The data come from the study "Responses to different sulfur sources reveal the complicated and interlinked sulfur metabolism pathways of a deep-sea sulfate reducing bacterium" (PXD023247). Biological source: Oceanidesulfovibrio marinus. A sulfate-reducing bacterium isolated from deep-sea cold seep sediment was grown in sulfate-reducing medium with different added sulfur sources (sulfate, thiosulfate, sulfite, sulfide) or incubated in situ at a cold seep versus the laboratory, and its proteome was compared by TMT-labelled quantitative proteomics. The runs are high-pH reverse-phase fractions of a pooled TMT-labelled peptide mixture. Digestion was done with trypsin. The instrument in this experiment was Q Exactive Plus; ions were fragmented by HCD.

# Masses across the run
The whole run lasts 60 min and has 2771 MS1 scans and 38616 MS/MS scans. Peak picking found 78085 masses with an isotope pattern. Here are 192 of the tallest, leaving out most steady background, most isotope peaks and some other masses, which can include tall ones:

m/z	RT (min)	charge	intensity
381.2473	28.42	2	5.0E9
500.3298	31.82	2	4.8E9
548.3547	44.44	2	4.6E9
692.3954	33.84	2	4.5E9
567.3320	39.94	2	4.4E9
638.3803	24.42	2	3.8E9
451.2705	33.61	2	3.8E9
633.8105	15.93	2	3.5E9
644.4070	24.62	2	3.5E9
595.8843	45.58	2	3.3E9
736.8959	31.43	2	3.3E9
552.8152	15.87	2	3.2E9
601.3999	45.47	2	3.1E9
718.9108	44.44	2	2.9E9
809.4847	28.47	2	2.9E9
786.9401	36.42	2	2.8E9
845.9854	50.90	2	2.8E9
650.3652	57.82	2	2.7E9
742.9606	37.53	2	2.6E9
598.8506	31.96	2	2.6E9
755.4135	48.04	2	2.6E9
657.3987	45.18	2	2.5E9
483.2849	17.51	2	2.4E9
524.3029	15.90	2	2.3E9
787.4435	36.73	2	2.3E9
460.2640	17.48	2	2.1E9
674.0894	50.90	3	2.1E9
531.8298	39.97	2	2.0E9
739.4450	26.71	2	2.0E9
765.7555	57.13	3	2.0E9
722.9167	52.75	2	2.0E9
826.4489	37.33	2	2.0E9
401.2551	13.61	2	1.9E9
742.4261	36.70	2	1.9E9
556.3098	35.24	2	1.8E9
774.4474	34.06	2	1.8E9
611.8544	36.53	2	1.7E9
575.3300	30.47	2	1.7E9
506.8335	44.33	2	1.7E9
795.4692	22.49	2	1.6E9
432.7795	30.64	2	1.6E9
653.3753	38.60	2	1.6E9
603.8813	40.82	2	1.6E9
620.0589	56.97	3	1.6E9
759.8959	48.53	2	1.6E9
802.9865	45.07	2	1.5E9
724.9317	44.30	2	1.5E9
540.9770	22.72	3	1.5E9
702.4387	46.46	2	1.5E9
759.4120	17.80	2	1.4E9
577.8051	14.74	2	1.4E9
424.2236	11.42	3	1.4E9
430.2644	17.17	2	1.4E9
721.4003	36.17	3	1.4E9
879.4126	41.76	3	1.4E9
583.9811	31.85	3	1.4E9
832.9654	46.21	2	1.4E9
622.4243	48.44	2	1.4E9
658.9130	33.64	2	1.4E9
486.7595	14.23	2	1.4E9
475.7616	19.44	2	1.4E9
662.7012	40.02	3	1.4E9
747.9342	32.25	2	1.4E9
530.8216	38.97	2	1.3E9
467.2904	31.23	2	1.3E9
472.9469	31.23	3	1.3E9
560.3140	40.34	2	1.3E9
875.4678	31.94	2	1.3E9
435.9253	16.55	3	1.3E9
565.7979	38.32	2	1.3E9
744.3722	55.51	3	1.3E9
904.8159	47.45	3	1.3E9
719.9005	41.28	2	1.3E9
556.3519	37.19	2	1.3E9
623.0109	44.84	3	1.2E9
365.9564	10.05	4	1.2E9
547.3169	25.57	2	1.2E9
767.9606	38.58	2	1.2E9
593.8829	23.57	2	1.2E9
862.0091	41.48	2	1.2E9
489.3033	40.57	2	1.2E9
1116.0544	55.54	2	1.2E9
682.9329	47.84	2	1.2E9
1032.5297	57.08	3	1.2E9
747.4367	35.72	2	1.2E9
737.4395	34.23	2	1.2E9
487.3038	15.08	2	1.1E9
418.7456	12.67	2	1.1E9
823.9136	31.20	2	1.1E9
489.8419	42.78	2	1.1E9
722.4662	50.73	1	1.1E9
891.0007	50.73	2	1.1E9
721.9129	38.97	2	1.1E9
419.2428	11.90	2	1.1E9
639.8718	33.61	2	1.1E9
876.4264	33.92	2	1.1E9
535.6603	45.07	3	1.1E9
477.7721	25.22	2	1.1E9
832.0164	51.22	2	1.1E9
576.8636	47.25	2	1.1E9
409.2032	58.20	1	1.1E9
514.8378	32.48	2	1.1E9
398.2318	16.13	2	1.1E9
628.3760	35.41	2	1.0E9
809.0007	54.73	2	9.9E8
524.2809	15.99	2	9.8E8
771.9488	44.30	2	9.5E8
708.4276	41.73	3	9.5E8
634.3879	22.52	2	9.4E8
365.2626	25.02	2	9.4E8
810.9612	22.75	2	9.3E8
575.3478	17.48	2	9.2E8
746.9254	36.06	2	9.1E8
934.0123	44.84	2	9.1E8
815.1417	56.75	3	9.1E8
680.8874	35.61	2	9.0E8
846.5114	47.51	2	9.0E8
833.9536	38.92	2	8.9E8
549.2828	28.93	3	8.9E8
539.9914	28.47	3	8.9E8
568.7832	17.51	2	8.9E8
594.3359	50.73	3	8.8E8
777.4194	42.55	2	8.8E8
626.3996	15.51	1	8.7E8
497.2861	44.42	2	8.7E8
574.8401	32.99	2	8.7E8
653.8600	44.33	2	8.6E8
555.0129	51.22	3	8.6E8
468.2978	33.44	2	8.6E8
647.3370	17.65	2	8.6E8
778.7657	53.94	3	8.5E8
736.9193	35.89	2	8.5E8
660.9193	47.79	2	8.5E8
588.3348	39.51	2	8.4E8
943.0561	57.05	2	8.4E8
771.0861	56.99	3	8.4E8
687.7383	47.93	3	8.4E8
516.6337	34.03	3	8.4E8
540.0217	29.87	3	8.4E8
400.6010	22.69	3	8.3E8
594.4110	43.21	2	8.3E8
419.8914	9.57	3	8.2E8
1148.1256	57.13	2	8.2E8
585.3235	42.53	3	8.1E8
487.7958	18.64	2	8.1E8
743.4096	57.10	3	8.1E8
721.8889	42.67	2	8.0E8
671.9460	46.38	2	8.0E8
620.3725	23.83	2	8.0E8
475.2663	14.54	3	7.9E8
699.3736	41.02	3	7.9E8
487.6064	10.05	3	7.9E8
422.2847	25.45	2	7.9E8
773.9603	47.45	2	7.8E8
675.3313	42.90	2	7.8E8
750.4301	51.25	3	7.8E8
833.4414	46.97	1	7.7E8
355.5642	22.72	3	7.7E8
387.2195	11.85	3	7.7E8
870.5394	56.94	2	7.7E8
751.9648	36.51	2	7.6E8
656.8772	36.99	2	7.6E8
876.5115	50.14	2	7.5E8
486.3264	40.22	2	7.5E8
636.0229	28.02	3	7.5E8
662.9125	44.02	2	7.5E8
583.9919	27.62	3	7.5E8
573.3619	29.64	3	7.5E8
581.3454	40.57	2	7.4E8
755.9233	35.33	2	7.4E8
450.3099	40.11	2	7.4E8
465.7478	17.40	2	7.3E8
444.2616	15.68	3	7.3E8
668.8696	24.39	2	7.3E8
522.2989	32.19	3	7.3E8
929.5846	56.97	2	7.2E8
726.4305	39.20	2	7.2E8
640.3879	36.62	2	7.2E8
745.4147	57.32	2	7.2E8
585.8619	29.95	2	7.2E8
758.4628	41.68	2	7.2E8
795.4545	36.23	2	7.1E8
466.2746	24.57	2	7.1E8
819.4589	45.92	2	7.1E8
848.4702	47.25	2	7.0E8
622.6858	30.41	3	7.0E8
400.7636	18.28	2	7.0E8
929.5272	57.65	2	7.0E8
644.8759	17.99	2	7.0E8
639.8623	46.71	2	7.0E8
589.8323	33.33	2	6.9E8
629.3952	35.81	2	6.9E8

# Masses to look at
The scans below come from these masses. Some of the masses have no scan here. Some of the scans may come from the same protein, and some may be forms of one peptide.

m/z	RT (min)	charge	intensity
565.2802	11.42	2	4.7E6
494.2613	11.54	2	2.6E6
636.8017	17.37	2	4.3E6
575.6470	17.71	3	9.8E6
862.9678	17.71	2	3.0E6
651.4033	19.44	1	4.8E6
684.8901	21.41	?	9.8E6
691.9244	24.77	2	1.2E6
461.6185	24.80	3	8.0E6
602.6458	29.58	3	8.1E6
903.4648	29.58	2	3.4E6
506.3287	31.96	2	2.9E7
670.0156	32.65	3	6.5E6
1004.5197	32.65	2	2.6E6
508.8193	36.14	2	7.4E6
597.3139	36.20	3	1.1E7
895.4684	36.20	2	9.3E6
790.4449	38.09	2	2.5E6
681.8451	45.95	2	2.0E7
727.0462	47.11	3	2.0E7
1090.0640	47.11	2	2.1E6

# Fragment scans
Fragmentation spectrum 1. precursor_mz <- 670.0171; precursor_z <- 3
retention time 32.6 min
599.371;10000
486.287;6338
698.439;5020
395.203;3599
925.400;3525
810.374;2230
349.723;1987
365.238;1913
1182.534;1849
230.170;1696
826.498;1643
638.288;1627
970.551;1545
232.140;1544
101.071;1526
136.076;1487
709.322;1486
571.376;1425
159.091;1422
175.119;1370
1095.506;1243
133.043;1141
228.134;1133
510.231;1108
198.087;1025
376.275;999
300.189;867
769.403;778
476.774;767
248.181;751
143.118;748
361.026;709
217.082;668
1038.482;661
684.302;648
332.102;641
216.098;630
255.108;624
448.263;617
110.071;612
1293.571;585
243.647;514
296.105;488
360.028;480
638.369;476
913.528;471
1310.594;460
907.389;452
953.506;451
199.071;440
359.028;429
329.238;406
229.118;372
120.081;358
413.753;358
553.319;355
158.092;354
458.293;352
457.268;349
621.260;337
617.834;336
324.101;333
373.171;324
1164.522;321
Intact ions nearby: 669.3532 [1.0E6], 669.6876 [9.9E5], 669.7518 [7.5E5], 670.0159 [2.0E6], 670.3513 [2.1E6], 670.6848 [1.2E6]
Annotated peaks: b4 (599.371); b3 (486.287); b5 (698.439); y3 (395.203); y8 (925.400); y7 (810.374); y11 (1182.534); cleaved tag (230.170); b6 (826.498); y5 (638.288); b8 (970.551); y2 (232.140); imm(Q) (101.071); imm(Y) (136.076); y6 (709.322); a4 (571.376); y1 (175.119); y10 (1095.506); VQ internal (228.134); y4 (510.231); QS-H2O internal (198.087); DT internal (217.082); y9 (1038.482); QS internal (216.098); y12-NH3 (1293.571); b7 (913.528); y12 (1310.594); y8-H2O (907.389); DT-H2O internal (199.071); ID internal (229.118); y1-NH3 (158.092); a3 (458.293); y5-NH3 (621.260); SGID internal (373.171); y11-H2O (1164.522)
Best match: [TMT6plex]-AGQIVQSGIDTAQDYGR [99%]

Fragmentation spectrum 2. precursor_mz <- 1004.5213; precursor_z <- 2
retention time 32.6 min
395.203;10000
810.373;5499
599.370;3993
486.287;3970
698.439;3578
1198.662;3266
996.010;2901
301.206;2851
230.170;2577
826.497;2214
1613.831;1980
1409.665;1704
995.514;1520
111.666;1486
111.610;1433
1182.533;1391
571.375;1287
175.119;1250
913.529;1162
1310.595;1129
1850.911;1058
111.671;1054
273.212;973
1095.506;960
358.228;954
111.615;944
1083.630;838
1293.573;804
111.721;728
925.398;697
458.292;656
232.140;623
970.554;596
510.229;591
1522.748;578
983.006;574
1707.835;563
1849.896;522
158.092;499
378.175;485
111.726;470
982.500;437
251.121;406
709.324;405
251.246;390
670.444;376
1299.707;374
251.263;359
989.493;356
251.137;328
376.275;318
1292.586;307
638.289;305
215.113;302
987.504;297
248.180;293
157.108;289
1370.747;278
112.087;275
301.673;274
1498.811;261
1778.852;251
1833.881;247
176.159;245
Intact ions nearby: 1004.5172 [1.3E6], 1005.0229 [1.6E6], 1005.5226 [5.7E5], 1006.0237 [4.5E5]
The same neutral mass as scan 1, at another charge and at about the same time. Recurring here: that scan's y4, y5, y6, y7, y8, y10, y11 and y12.
Annotated peaks: y3 (395.203); y7 (810.373); b4 (599.370); b3 (486.287); b5 (698.439); b10 (1198.662); prec-NH3²⁺ (996.010); b1 (301.206); cleaved tag (230.170); b6 (826.497); b14 (1613.831); y13 (1409.665); prec-H2O²⁺ (995.514); y11 (1182.533); a4 (571.375); y1 (175.119); b7 (913.529); y12 (1310.595); a1 (273.212); y10 (1095.506); b2 (358.228); b9 (1083.630); y12-NH3 (1293.573); y8 (925.398); a3 (458.292); y2 (232.140); b8 (970.554); y4 (510.229); y14 (1522.748); y16 (1707.835); y1-NH3 (158.092); y3-NH3 (378.175); y6 (709.324); a5 (670.444); b11 (1299.707); y12-H2O (1292.586); y5 (638.289); y2-NH3 (215.113); y1-H2O (157.108); b12 (1370.747); imm(R-NH3) (112.087); b13 (1498.811)
Best match: [TMT6plex]-AGQIVQSGIDTAQDYGR [99%]

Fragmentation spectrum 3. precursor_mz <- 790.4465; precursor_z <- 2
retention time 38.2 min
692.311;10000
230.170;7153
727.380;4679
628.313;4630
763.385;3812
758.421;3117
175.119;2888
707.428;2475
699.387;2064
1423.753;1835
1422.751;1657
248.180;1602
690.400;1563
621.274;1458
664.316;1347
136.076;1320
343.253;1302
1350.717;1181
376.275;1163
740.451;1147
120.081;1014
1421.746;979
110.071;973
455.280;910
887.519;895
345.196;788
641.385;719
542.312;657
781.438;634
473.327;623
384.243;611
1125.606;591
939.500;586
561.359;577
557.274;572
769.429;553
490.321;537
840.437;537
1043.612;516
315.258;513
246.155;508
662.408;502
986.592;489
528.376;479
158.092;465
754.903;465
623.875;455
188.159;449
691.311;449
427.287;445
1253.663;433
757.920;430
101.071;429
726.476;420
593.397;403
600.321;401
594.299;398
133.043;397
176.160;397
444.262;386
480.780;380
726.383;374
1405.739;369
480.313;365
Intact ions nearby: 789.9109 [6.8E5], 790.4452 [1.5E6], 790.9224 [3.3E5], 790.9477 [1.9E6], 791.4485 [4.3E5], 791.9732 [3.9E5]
Annotated peaks: cleaved tag (230.170); y1 (175.119); imm(Y) (136.076); b6 (740.451); imm(F) (120.081); b3 (455.280); b7 (887.519); b5 (641.385); b4 (542.312); prec-H2O²⁺ (781.438); b2 (384.243); y10 (1125.606); y8 (939.500); y7 (840.437); b9 (1043.612); y2 (246.155); b8 (986.592); y1-NH3 (158.092); a3 (427.287); y12 (1253.663); imm(Q) (101.071); y5 (594.299)
Best match: [TMT6plex]-PGASVVFVGYQAR [99%]

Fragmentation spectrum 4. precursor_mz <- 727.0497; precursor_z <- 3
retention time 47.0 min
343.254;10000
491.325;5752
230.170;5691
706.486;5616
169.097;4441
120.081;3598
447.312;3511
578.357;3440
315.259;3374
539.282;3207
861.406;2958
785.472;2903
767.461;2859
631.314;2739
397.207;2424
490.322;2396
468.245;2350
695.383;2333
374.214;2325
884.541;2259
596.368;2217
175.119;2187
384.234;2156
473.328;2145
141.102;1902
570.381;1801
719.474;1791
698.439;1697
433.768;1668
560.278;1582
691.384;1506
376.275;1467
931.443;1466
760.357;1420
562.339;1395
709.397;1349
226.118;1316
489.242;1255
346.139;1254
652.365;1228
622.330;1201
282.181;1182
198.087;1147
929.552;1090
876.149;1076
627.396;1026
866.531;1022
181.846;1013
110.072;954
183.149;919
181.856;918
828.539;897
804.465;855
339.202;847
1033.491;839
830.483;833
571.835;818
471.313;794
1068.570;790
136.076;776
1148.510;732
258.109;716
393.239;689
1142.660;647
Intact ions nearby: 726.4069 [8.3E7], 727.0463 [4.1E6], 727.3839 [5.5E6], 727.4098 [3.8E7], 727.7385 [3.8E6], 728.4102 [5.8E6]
Annotated peaks: b1 (343.254); cleaved tag (230.170); imm(F) (120.081); a1 (315.259); y8 (861.406); b7 (785.472); b7-H2O (767.461); y6 (631.314); y3 (374.214); b8 (884.541); y1 (175.119); b4 (570.381); b6 (698.439); y5 (560.278); y7 (760.357); y4 (489.242); b5 (627.396); b8-H2O (866.531); y10 (1033.491); b3 (471.313); y11 (1148.510); AAD internal (258.109)
Best match: [TMT6plex]-LGAVGASVFDTATEAADAQR [90%]

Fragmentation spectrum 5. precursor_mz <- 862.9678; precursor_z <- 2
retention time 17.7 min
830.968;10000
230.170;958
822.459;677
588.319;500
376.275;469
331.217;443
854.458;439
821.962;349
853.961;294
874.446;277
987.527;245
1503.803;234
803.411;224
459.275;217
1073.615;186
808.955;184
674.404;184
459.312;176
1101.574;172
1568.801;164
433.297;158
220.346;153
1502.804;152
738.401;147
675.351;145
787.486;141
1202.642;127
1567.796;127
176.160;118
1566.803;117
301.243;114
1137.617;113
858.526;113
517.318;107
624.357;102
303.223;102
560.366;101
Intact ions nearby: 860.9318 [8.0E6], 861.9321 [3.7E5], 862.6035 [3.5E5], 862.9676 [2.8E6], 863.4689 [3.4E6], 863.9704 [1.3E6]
Annotated peaks: prec-CH4SO²⁺ (830.968); cleaved tag (230.170); b3 (588.319); y1 (376.275); b1 (331.217); prec-NH3²⁺ (854.458); prec-H2O²⁺ (853.961); b6 (874.446); b7 (987.527); b5 (803.411); b2 (459.275); y8-CH4SO (1073.615); y4-CH4SO (674.404); y2-CH4SO (459.312); b8 (1101.574); y4 (738.401); b4 (675.351); y5-CH4SO (787.486); y8 (1137.617); y6-CH4SO (858.526); y3 (624.357); a1 (303.223)
Best match: [TMT6plex]-TQESQALNTM[Oxidation]K[TMT6plex] [99%]

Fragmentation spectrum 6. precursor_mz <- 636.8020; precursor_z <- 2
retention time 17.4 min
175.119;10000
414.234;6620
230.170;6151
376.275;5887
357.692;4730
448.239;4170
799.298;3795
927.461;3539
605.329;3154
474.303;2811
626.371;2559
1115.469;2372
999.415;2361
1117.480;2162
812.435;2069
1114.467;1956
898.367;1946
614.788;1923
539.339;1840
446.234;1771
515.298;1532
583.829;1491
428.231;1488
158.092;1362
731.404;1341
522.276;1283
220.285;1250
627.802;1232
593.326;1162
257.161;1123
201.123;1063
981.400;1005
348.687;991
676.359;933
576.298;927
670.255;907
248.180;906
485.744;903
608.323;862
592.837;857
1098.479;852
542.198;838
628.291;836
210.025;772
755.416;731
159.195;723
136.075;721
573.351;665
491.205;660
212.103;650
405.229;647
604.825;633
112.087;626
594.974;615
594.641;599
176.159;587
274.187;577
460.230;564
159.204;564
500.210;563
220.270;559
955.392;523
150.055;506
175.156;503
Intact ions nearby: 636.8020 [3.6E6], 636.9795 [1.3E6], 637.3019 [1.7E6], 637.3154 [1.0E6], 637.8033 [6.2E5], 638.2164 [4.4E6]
Annotated peaks: none made
Best match: unknown

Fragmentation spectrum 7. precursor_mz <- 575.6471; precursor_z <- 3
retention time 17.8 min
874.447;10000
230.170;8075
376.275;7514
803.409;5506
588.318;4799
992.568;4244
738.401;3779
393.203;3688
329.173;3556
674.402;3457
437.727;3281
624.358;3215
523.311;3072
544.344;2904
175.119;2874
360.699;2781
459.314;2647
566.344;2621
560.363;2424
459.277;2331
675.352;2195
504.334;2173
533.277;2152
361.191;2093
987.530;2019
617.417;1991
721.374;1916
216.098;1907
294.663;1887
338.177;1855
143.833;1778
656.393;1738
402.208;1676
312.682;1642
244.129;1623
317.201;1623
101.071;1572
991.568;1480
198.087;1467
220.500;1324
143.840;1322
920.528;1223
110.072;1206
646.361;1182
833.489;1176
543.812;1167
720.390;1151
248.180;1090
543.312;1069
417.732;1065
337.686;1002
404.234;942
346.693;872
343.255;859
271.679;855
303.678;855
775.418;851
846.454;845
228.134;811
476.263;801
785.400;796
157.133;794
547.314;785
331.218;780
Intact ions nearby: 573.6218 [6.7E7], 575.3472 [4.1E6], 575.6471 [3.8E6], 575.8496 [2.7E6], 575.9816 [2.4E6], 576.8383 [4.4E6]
Same neutral mass as scan 5, at another charge and at about the same time. Shared peaks include scan 5's b3, b4, b5, b6, b7, y1, y3 and y4.
Annotated peaks: b6 (874.447); cleaved tag (230.170); y1 (376.275); b5 (803.409); b3 (588.318); y4 (738.401); y4-CH4SO (674.402); y3 (624.358); y2 (523.311); y4-H2O²⁺ (360.699); y2-CH4SO (459.314); y3-CH4SO (560.363); b2 (459.277); b4 (675.352); y4-NH3²⁺ (361.191); b7 (987.530); y4-NH3 (721.374); SQ internal (216.098); y3²⁺ (312.682); imm(Q) (101.071); SQ-H2O internal (198.087); y4-H2O (720.390); y5-NH3²⁺ (417.732); y3-H2O²⁺ (303.678); a5 (775.418); a6 (846.454); LN internal (228.134); b5-H2O (785.400); b1 (331.218)
Best match: [TMT6plex]-TQESQALNTM[Oxidation]K[TMT6plex] [99%]
Probable second peptide in the scan: [TMT6plex]-SSELGAK[TMT6plex], 2+, precursor 575.35. Ions: b2 (404.234); y3 (504.334); b3 (533.277); y4 (617.417); b4 (646.361); y6 (833.489)

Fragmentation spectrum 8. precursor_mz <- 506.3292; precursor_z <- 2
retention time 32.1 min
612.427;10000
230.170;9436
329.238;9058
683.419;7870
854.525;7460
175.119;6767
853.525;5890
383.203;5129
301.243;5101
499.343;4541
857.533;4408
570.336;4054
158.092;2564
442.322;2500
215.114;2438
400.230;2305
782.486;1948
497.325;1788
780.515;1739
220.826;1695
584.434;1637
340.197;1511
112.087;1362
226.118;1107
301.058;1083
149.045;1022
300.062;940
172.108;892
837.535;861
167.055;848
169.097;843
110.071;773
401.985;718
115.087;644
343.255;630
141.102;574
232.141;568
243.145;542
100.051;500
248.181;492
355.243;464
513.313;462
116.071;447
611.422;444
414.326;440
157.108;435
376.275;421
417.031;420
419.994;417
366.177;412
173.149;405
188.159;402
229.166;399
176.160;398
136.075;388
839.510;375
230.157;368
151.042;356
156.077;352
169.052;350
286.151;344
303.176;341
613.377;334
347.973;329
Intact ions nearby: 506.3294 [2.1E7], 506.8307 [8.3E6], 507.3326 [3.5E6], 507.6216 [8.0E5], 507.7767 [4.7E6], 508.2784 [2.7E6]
Annotated peaks: b4 (612.427); cleaved tag (230.170); b1 (329.238); y7 (683.419); y1 (175.119); y4-NH3 (383.203); a1 (301.243); b3 (499.343); y6 (570.336); y1-NH3 (158.092); b2 (442.322); y2-NH3 (215.114); y4 (400.230); prec-H2O²⁺ (497.325); b6 (780.515); a4 (584.434); imm(R-NH3) (112.087); PAG internal (226.118); b7 (837.535); PA internal (169.097); PA-CO internal (141.102); y2 (232.141); y5 (513.313); a2 (414.326); y1-H2O (157.108); y3-NH3 (286.151); y3 (303.176)
Best match: [TMT6plex]-VIGLPAGR [99%]

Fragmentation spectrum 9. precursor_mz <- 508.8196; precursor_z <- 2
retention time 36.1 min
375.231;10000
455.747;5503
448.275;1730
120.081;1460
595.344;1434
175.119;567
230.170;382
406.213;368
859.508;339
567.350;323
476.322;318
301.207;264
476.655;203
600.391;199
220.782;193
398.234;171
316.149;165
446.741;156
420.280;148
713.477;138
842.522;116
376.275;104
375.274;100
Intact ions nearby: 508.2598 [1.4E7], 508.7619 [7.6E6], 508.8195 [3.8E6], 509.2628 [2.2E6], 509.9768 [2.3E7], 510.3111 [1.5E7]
Annotated peaks: y1 (175.119); cleaved tag (230.170); b4 (600.391); b5 (713.477); b6 (842.522)
Best match: [TMT6plex]-LSGLLER [90%]

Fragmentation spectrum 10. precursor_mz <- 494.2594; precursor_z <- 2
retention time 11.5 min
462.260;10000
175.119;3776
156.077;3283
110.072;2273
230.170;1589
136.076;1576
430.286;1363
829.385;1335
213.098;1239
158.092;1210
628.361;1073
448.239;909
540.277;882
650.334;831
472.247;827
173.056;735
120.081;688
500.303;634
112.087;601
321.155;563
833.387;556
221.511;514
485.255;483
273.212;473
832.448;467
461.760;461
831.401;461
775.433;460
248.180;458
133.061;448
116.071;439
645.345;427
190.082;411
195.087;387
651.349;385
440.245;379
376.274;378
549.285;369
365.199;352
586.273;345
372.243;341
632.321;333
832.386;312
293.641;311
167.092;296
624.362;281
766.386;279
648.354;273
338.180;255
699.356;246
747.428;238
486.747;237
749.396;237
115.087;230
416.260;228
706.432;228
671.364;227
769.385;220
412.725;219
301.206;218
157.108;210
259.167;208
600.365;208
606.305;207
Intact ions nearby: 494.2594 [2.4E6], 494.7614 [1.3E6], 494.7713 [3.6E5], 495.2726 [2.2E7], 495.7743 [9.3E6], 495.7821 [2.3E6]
Annotated peaks: prec-CH4SO²⁺ (462.260); y1 (156.077); imm(H) (110.072); cleaved tag (230.170); y2 (213.098); b2 (448.239); y5 (540.277); prec-H2O²⁺ (485.255); a1 (273.212); b6 (832.448); b5 (775.433); y2-H2O (195.087); a5 (747.428); b1 (301.206)
Best match: [TMT6plex]-AM[Oxidation]DVIGH [95%]

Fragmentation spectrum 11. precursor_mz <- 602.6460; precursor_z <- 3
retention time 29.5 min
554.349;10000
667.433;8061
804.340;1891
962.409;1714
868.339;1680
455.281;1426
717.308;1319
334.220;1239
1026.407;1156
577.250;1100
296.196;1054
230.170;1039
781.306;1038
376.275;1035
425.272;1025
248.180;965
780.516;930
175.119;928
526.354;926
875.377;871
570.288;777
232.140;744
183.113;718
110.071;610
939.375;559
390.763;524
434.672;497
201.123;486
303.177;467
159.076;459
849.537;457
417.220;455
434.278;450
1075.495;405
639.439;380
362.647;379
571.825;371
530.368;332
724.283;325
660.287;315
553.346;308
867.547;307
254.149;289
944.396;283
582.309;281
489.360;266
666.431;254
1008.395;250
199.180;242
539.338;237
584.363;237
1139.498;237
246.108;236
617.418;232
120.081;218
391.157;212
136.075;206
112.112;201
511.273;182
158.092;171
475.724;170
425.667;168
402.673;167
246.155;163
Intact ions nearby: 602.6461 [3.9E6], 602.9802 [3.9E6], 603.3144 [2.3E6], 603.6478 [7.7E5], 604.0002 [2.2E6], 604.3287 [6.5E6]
Annotated peaks: b4 (554.349); b5 (667.433); y8-CH4SO (804.340); y10-CH4SO (962.409); y8 (868.339); b3 (455.281); y7-CH4SO (717.308); y10 (1026.407); y5 (577.250); cleaved tag (230.170); y7 (781.306); b6 (780.516); y1 (175.119); a4 (526.354); y9-CH4SO (875.377); y2 (232.140); IS-H2O internal (183.113); y9 (939.375); y8²⁺ (434.672); IS internal (201.123); y3 (303.177); SA internal (159.076); b7-H2O (849.537); y4 (417.220); y11-CH4SO (1075.495); a5 (639.439); y6²⁺ (362.647); y6 (724.283); y6-CH4SO (660.287); b7 (867.547); y10-H2O (1008.395); y11 (1139.498); SAS internal (246.108); y7²⁺ (391.157); y1-NH3 (158.092); y8-H2O²⁺ (425.667); y8-CH4SO²⁺ (402.673)
Best match: [TMT6plex]-GPAVIISASGM[Oxidation]C[Carbamidomethyl]NAGR [99%]

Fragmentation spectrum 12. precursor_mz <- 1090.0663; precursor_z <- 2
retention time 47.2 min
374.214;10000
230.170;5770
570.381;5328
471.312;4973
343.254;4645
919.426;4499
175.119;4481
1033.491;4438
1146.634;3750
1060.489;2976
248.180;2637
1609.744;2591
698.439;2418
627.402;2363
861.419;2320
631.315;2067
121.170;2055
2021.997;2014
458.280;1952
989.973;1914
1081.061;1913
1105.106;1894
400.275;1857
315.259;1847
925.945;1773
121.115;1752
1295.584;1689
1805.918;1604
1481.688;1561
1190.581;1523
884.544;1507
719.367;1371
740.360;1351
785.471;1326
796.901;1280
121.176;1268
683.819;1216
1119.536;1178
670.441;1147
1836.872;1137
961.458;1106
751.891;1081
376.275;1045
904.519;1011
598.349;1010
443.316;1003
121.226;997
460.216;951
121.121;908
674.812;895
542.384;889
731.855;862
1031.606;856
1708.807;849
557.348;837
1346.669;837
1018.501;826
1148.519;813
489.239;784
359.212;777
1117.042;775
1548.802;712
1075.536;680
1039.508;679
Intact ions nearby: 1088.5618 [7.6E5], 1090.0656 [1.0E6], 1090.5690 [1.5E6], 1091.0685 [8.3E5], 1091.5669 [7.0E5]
Same neutral mass as scan 4, at another charge and at about the same time. Recurring here: that scan's b7, b8, y1, y3, y4, y6, y10 and y11.
Annotated peaks: y3 (374.214); cleaved tag (230.170); b4 (570.381); b3 (471.312); b1 (343.254); y1 (175.119); y10 (1033.491); b10 (1146.634); y16 (1609.744); b6 (698.439); b5 (627.402); y6 (631.315); prec-H2O²⁺ (1081.061); b2 (400.275); a1 (315.259); y12 (1295.584); b17 (1805.918); y14 (1481.688); b8 (884.544); b7 (785.471); a6 (670.441); y19 (1836.872); a3 (443.316); a4 (542.384); b9 (1031.606); y17 (1708.807); y11 (1148.519); y4 (489.239); b14 (1548.802)
Best match: [TMT6plex]-LGAVGASVFDTATEAADAQR [99%]

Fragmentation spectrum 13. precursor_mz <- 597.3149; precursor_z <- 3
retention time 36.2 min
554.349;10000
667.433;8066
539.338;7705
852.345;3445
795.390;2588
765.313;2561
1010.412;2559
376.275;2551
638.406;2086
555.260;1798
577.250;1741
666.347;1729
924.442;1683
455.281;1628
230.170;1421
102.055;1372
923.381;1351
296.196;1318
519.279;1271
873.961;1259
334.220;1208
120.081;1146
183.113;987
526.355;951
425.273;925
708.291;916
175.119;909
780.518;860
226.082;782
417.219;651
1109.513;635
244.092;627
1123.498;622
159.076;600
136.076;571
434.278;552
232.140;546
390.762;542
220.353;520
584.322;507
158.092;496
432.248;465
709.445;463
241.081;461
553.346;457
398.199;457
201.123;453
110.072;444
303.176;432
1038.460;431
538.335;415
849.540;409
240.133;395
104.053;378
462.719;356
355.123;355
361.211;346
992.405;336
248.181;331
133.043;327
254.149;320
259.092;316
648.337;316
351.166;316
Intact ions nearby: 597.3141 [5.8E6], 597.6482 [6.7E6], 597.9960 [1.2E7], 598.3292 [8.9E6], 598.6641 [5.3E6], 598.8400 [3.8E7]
Against scan 11, this peptide measures about 15.99 Da lighter. Recurring here: that scan's b4, b5, b6, y1, y2, y3, y4 and y5. Moved by the same mass: scan 11's y6 to 708.291, y7 to 765.313, y8 to 852.345, y9 to 923.381, y10 to 1010.412.
Annotated peaks: b4 (554.349); b5 (667.433); y8 (852.345); y7 (765.313); y10 (1010.412); y5 (577.250); b3 (455.281); cleaved tag (230.170); y9 (923.381); IS-H2O internal (183.113); a4 (526.355); y6 (708.291); y1 (175.119); b6 (780.518); y4 (417.219); y11 (1123.498); SA internal (159.076); y2 (232.140); y1-NH3 (158.092); IS internal (201.123); y3 (303.176); b7-H2O (849.540); imm(M) (104.053); y10-H2O (992.405); imm(C(cam)) (133.043)
Best match: [TMT6plex]-GPAVIISASGMC[Carbamidomethyl]NAGR [99%]

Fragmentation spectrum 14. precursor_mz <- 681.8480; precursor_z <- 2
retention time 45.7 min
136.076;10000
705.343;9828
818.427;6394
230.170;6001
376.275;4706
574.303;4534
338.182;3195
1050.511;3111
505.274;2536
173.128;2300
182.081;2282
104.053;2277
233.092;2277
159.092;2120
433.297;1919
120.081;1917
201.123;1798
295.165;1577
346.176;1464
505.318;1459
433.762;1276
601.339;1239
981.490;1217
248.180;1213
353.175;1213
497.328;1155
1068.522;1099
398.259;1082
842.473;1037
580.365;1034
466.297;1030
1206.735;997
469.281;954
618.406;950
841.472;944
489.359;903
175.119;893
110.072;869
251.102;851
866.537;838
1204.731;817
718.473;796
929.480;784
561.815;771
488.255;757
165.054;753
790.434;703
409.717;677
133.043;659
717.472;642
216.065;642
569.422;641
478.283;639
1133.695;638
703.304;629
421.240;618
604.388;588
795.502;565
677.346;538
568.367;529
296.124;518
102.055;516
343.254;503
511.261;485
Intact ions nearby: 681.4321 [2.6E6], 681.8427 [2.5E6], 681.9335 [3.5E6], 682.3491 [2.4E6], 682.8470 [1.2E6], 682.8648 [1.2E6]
Annotated peaks: imm(Y) (136.076); b4 (705.343); b5 (818.427); cleaved tag (230.170); b3 (574.303); b7-H2O (1050.511); y1 (182.081); imm(M) (104.053); y2 (295.165); b6 (981.490); b7 (1068.522); a5 (790.434); a4 (677.346); imm(E) (102.055)
Best match: [TMT6plex]-SQEMIYSLY [99%]

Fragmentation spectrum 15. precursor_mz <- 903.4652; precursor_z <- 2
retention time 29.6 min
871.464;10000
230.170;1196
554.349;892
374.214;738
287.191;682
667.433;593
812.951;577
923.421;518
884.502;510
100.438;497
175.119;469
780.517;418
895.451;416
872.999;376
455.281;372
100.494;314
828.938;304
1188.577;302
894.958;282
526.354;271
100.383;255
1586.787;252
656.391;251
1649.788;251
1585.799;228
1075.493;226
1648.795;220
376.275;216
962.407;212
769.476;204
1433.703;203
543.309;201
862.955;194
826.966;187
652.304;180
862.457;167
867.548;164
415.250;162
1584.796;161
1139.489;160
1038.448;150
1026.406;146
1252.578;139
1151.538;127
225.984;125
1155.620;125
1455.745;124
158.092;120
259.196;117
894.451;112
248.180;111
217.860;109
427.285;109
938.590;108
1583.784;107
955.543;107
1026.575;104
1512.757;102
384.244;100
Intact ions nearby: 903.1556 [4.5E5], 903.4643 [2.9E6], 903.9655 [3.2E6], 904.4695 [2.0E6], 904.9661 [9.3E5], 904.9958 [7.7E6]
The same neutral mass as scan 11, at another charge and at about the same time. Recurring here: scan 11's b3, b4, b5, b6, b7, y1, y10 and y11.
Annotated peaks: prec-CH4SO²⁺ (871.464); cleaved tag (230.170); b4 (554.349); b1 (287.191); b5 (667.433); y1 (175.119); b6 (780.517); b3 (455.281); y12-CH4SO (1188.577); a4 (526.354); y11-CH4SO (1075.493); y10-CH4SO (962.407); b7 (867.548); y11 (1139.489); y10 (1026.406); y12 (1252.578); y1-NH3 (158.092); a1 (259.196); prec-H2O²⁺ (894.451); a3 (427.285); b8 (938.590); b2 (384.244)
Best match: [TMT6plex]-GPAVIISASGM[Oxidation]C[Carbamidomethyl]NAGR [99%]

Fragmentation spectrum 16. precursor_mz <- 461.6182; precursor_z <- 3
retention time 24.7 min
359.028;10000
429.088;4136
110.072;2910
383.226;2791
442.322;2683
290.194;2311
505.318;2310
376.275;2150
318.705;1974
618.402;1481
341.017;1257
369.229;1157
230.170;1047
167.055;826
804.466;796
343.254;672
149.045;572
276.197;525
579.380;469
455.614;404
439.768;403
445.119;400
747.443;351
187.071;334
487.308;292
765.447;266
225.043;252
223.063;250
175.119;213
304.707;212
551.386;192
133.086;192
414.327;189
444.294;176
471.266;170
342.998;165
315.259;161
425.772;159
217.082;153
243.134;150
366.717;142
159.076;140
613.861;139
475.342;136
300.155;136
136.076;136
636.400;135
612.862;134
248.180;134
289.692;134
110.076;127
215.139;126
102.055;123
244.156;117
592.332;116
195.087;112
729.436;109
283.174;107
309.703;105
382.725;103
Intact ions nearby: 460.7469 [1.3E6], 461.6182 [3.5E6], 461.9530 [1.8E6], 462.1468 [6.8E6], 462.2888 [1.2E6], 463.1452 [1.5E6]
Annotated peaks: imm(H) (110.072); b5²⁺ (383.226); b2 (442.322); b3²⁺ (290.194); y2 (505.318); y1 (376.275); b4²⁺ (318.705); y3 (618.402); cleaved tag (230.170); y5 (804.466); b1 (343.254); b3 (579.380); prec-H2O³⁺ (455.614); b6²⁺ (439.768); y4 (747.443); GE internal (187.071); y2-H2O (487.308); b5 (765.447); a3 (551.386); a2 (414.327); y6²⁺ (471.266); a1 (315.259); EL internal (243.134); GE-CO internal (159.076); GEL internal (300.155); b4 (636.400); EL-CO internal (215.139); imm(E) (102.055); y2-H2O²⁺ (244.156); HG internal (195.087); y4-H2O (729.436); y3²⁺ (309.703)
Best match: [TMT6plex]-LVHGELEK[TMT6plex] [99%]

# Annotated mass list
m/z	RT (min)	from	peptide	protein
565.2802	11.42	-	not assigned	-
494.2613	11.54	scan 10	[TMT6plex]-AM[Oxidation]DVIGH	MBL fold metallo-hydrolase (A0A6P1ZHB3)
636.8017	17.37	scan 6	not assigned	-
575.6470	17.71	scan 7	[TMT6plex]-TQESQALNTM[Oxidation]K[TMT6plex]	MBL fold metallo-hydrolase (A0A6P1ZHB3)
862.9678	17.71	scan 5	[TMT6plex]-TQESQALNTM[Oxidation]K[TMT6plex]	MBL fold metallo-hydrolase (A0A6P1ZHB3)
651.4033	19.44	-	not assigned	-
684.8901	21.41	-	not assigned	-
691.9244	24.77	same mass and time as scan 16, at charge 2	[TMT6plex]-LVHGELEK[TMT6plex]	MBL fold metallo-hydrolase (A0A6P1ZHB3)
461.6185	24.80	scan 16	[TMT6plex]-LVHGELEK[TMT6plex]	MBL fold metallo-hydrolase (A0A6P1ZHB3)
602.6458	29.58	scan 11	[TMT6plex]-GPAVIISASGM[Oxidation]C[Carbamidomethyl]NAGR	MBL fold metallo-hydrolase (A0A6P1ZHB3)
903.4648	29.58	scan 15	[TMT6plex]-GPAVIISASGM[Oxidation]C[Carbamidomethyl]NAGR	MBL fold metallo-hydrolase (A0A6P1ZHB3)
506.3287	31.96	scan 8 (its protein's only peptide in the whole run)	[TMT6plex]-VIGLPAGR	ABC transporter permease (A0A6P1ZDL3) (rests on one peptide)
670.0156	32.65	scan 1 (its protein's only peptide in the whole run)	[TMT6plex]-AGQIVQSGIDTAQDYGR	Glycosyltransferase family 4 protein (A0ABX6NJY3) (rests on one peptide)
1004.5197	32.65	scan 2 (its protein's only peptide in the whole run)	[TMT6plex]-AGQIVQSGIDTAQDYGR	Glycosyltransferase family 4 protein (A0ABX6NJY3) (rests on one peptide)
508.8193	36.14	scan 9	[TMT6plex]-LSGLLER	HAMP domain-containing protein (A0ABX6NGG2)
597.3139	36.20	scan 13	[TMT6plex]-GPAVIISASGMC[Carbamidomethyl]NAGR	MBL fold metallo-hydrolase (A0A6P1ZHB3)
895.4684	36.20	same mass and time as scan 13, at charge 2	[TMT6plex]-GPAVIISASGMC[Carbamidomethyl]NAGR	MBL fold metallo-hydrolase (A0A6P1ZHB3)
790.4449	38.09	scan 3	[TMT6plex]-PGASVVFVGYQAR	MBL fold metallo-hydrolase (A0A6P1ZHB3)
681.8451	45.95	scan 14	[TMT6plex]-SQEMIYSLY	MBL fold metallo-hydrolase (A0A6P1ZHB3)
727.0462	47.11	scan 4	[TMT6plex]-LGAVGASVFDTATEAADAQR	HAMP domain-containing protein (A0ABX6NGG2)
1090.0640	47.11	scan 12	[TMT6plex]-LGAVGASVFDTATEAADAQR	HAMP domain-containing protein (A0ABX6NGG2)

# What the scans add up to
- Scans 3, 5, 7, 10, 11, 13, 14, 15 and 16: 6 peptides of MBL fold metallo-hydrolase (DQK91_08175, A0A6P1ZHB3). These scans cover residues 263-271, 332-358, 370-382, 440-447 and 479-485 of its 545 residues.
- Scans 4, 9 and 12: 2 peptides of HAMP domain-containing protein (E8L03_12590, A0ABX6NGG2). These scans cover residues 155-161 and 264-283 of its 704 residues.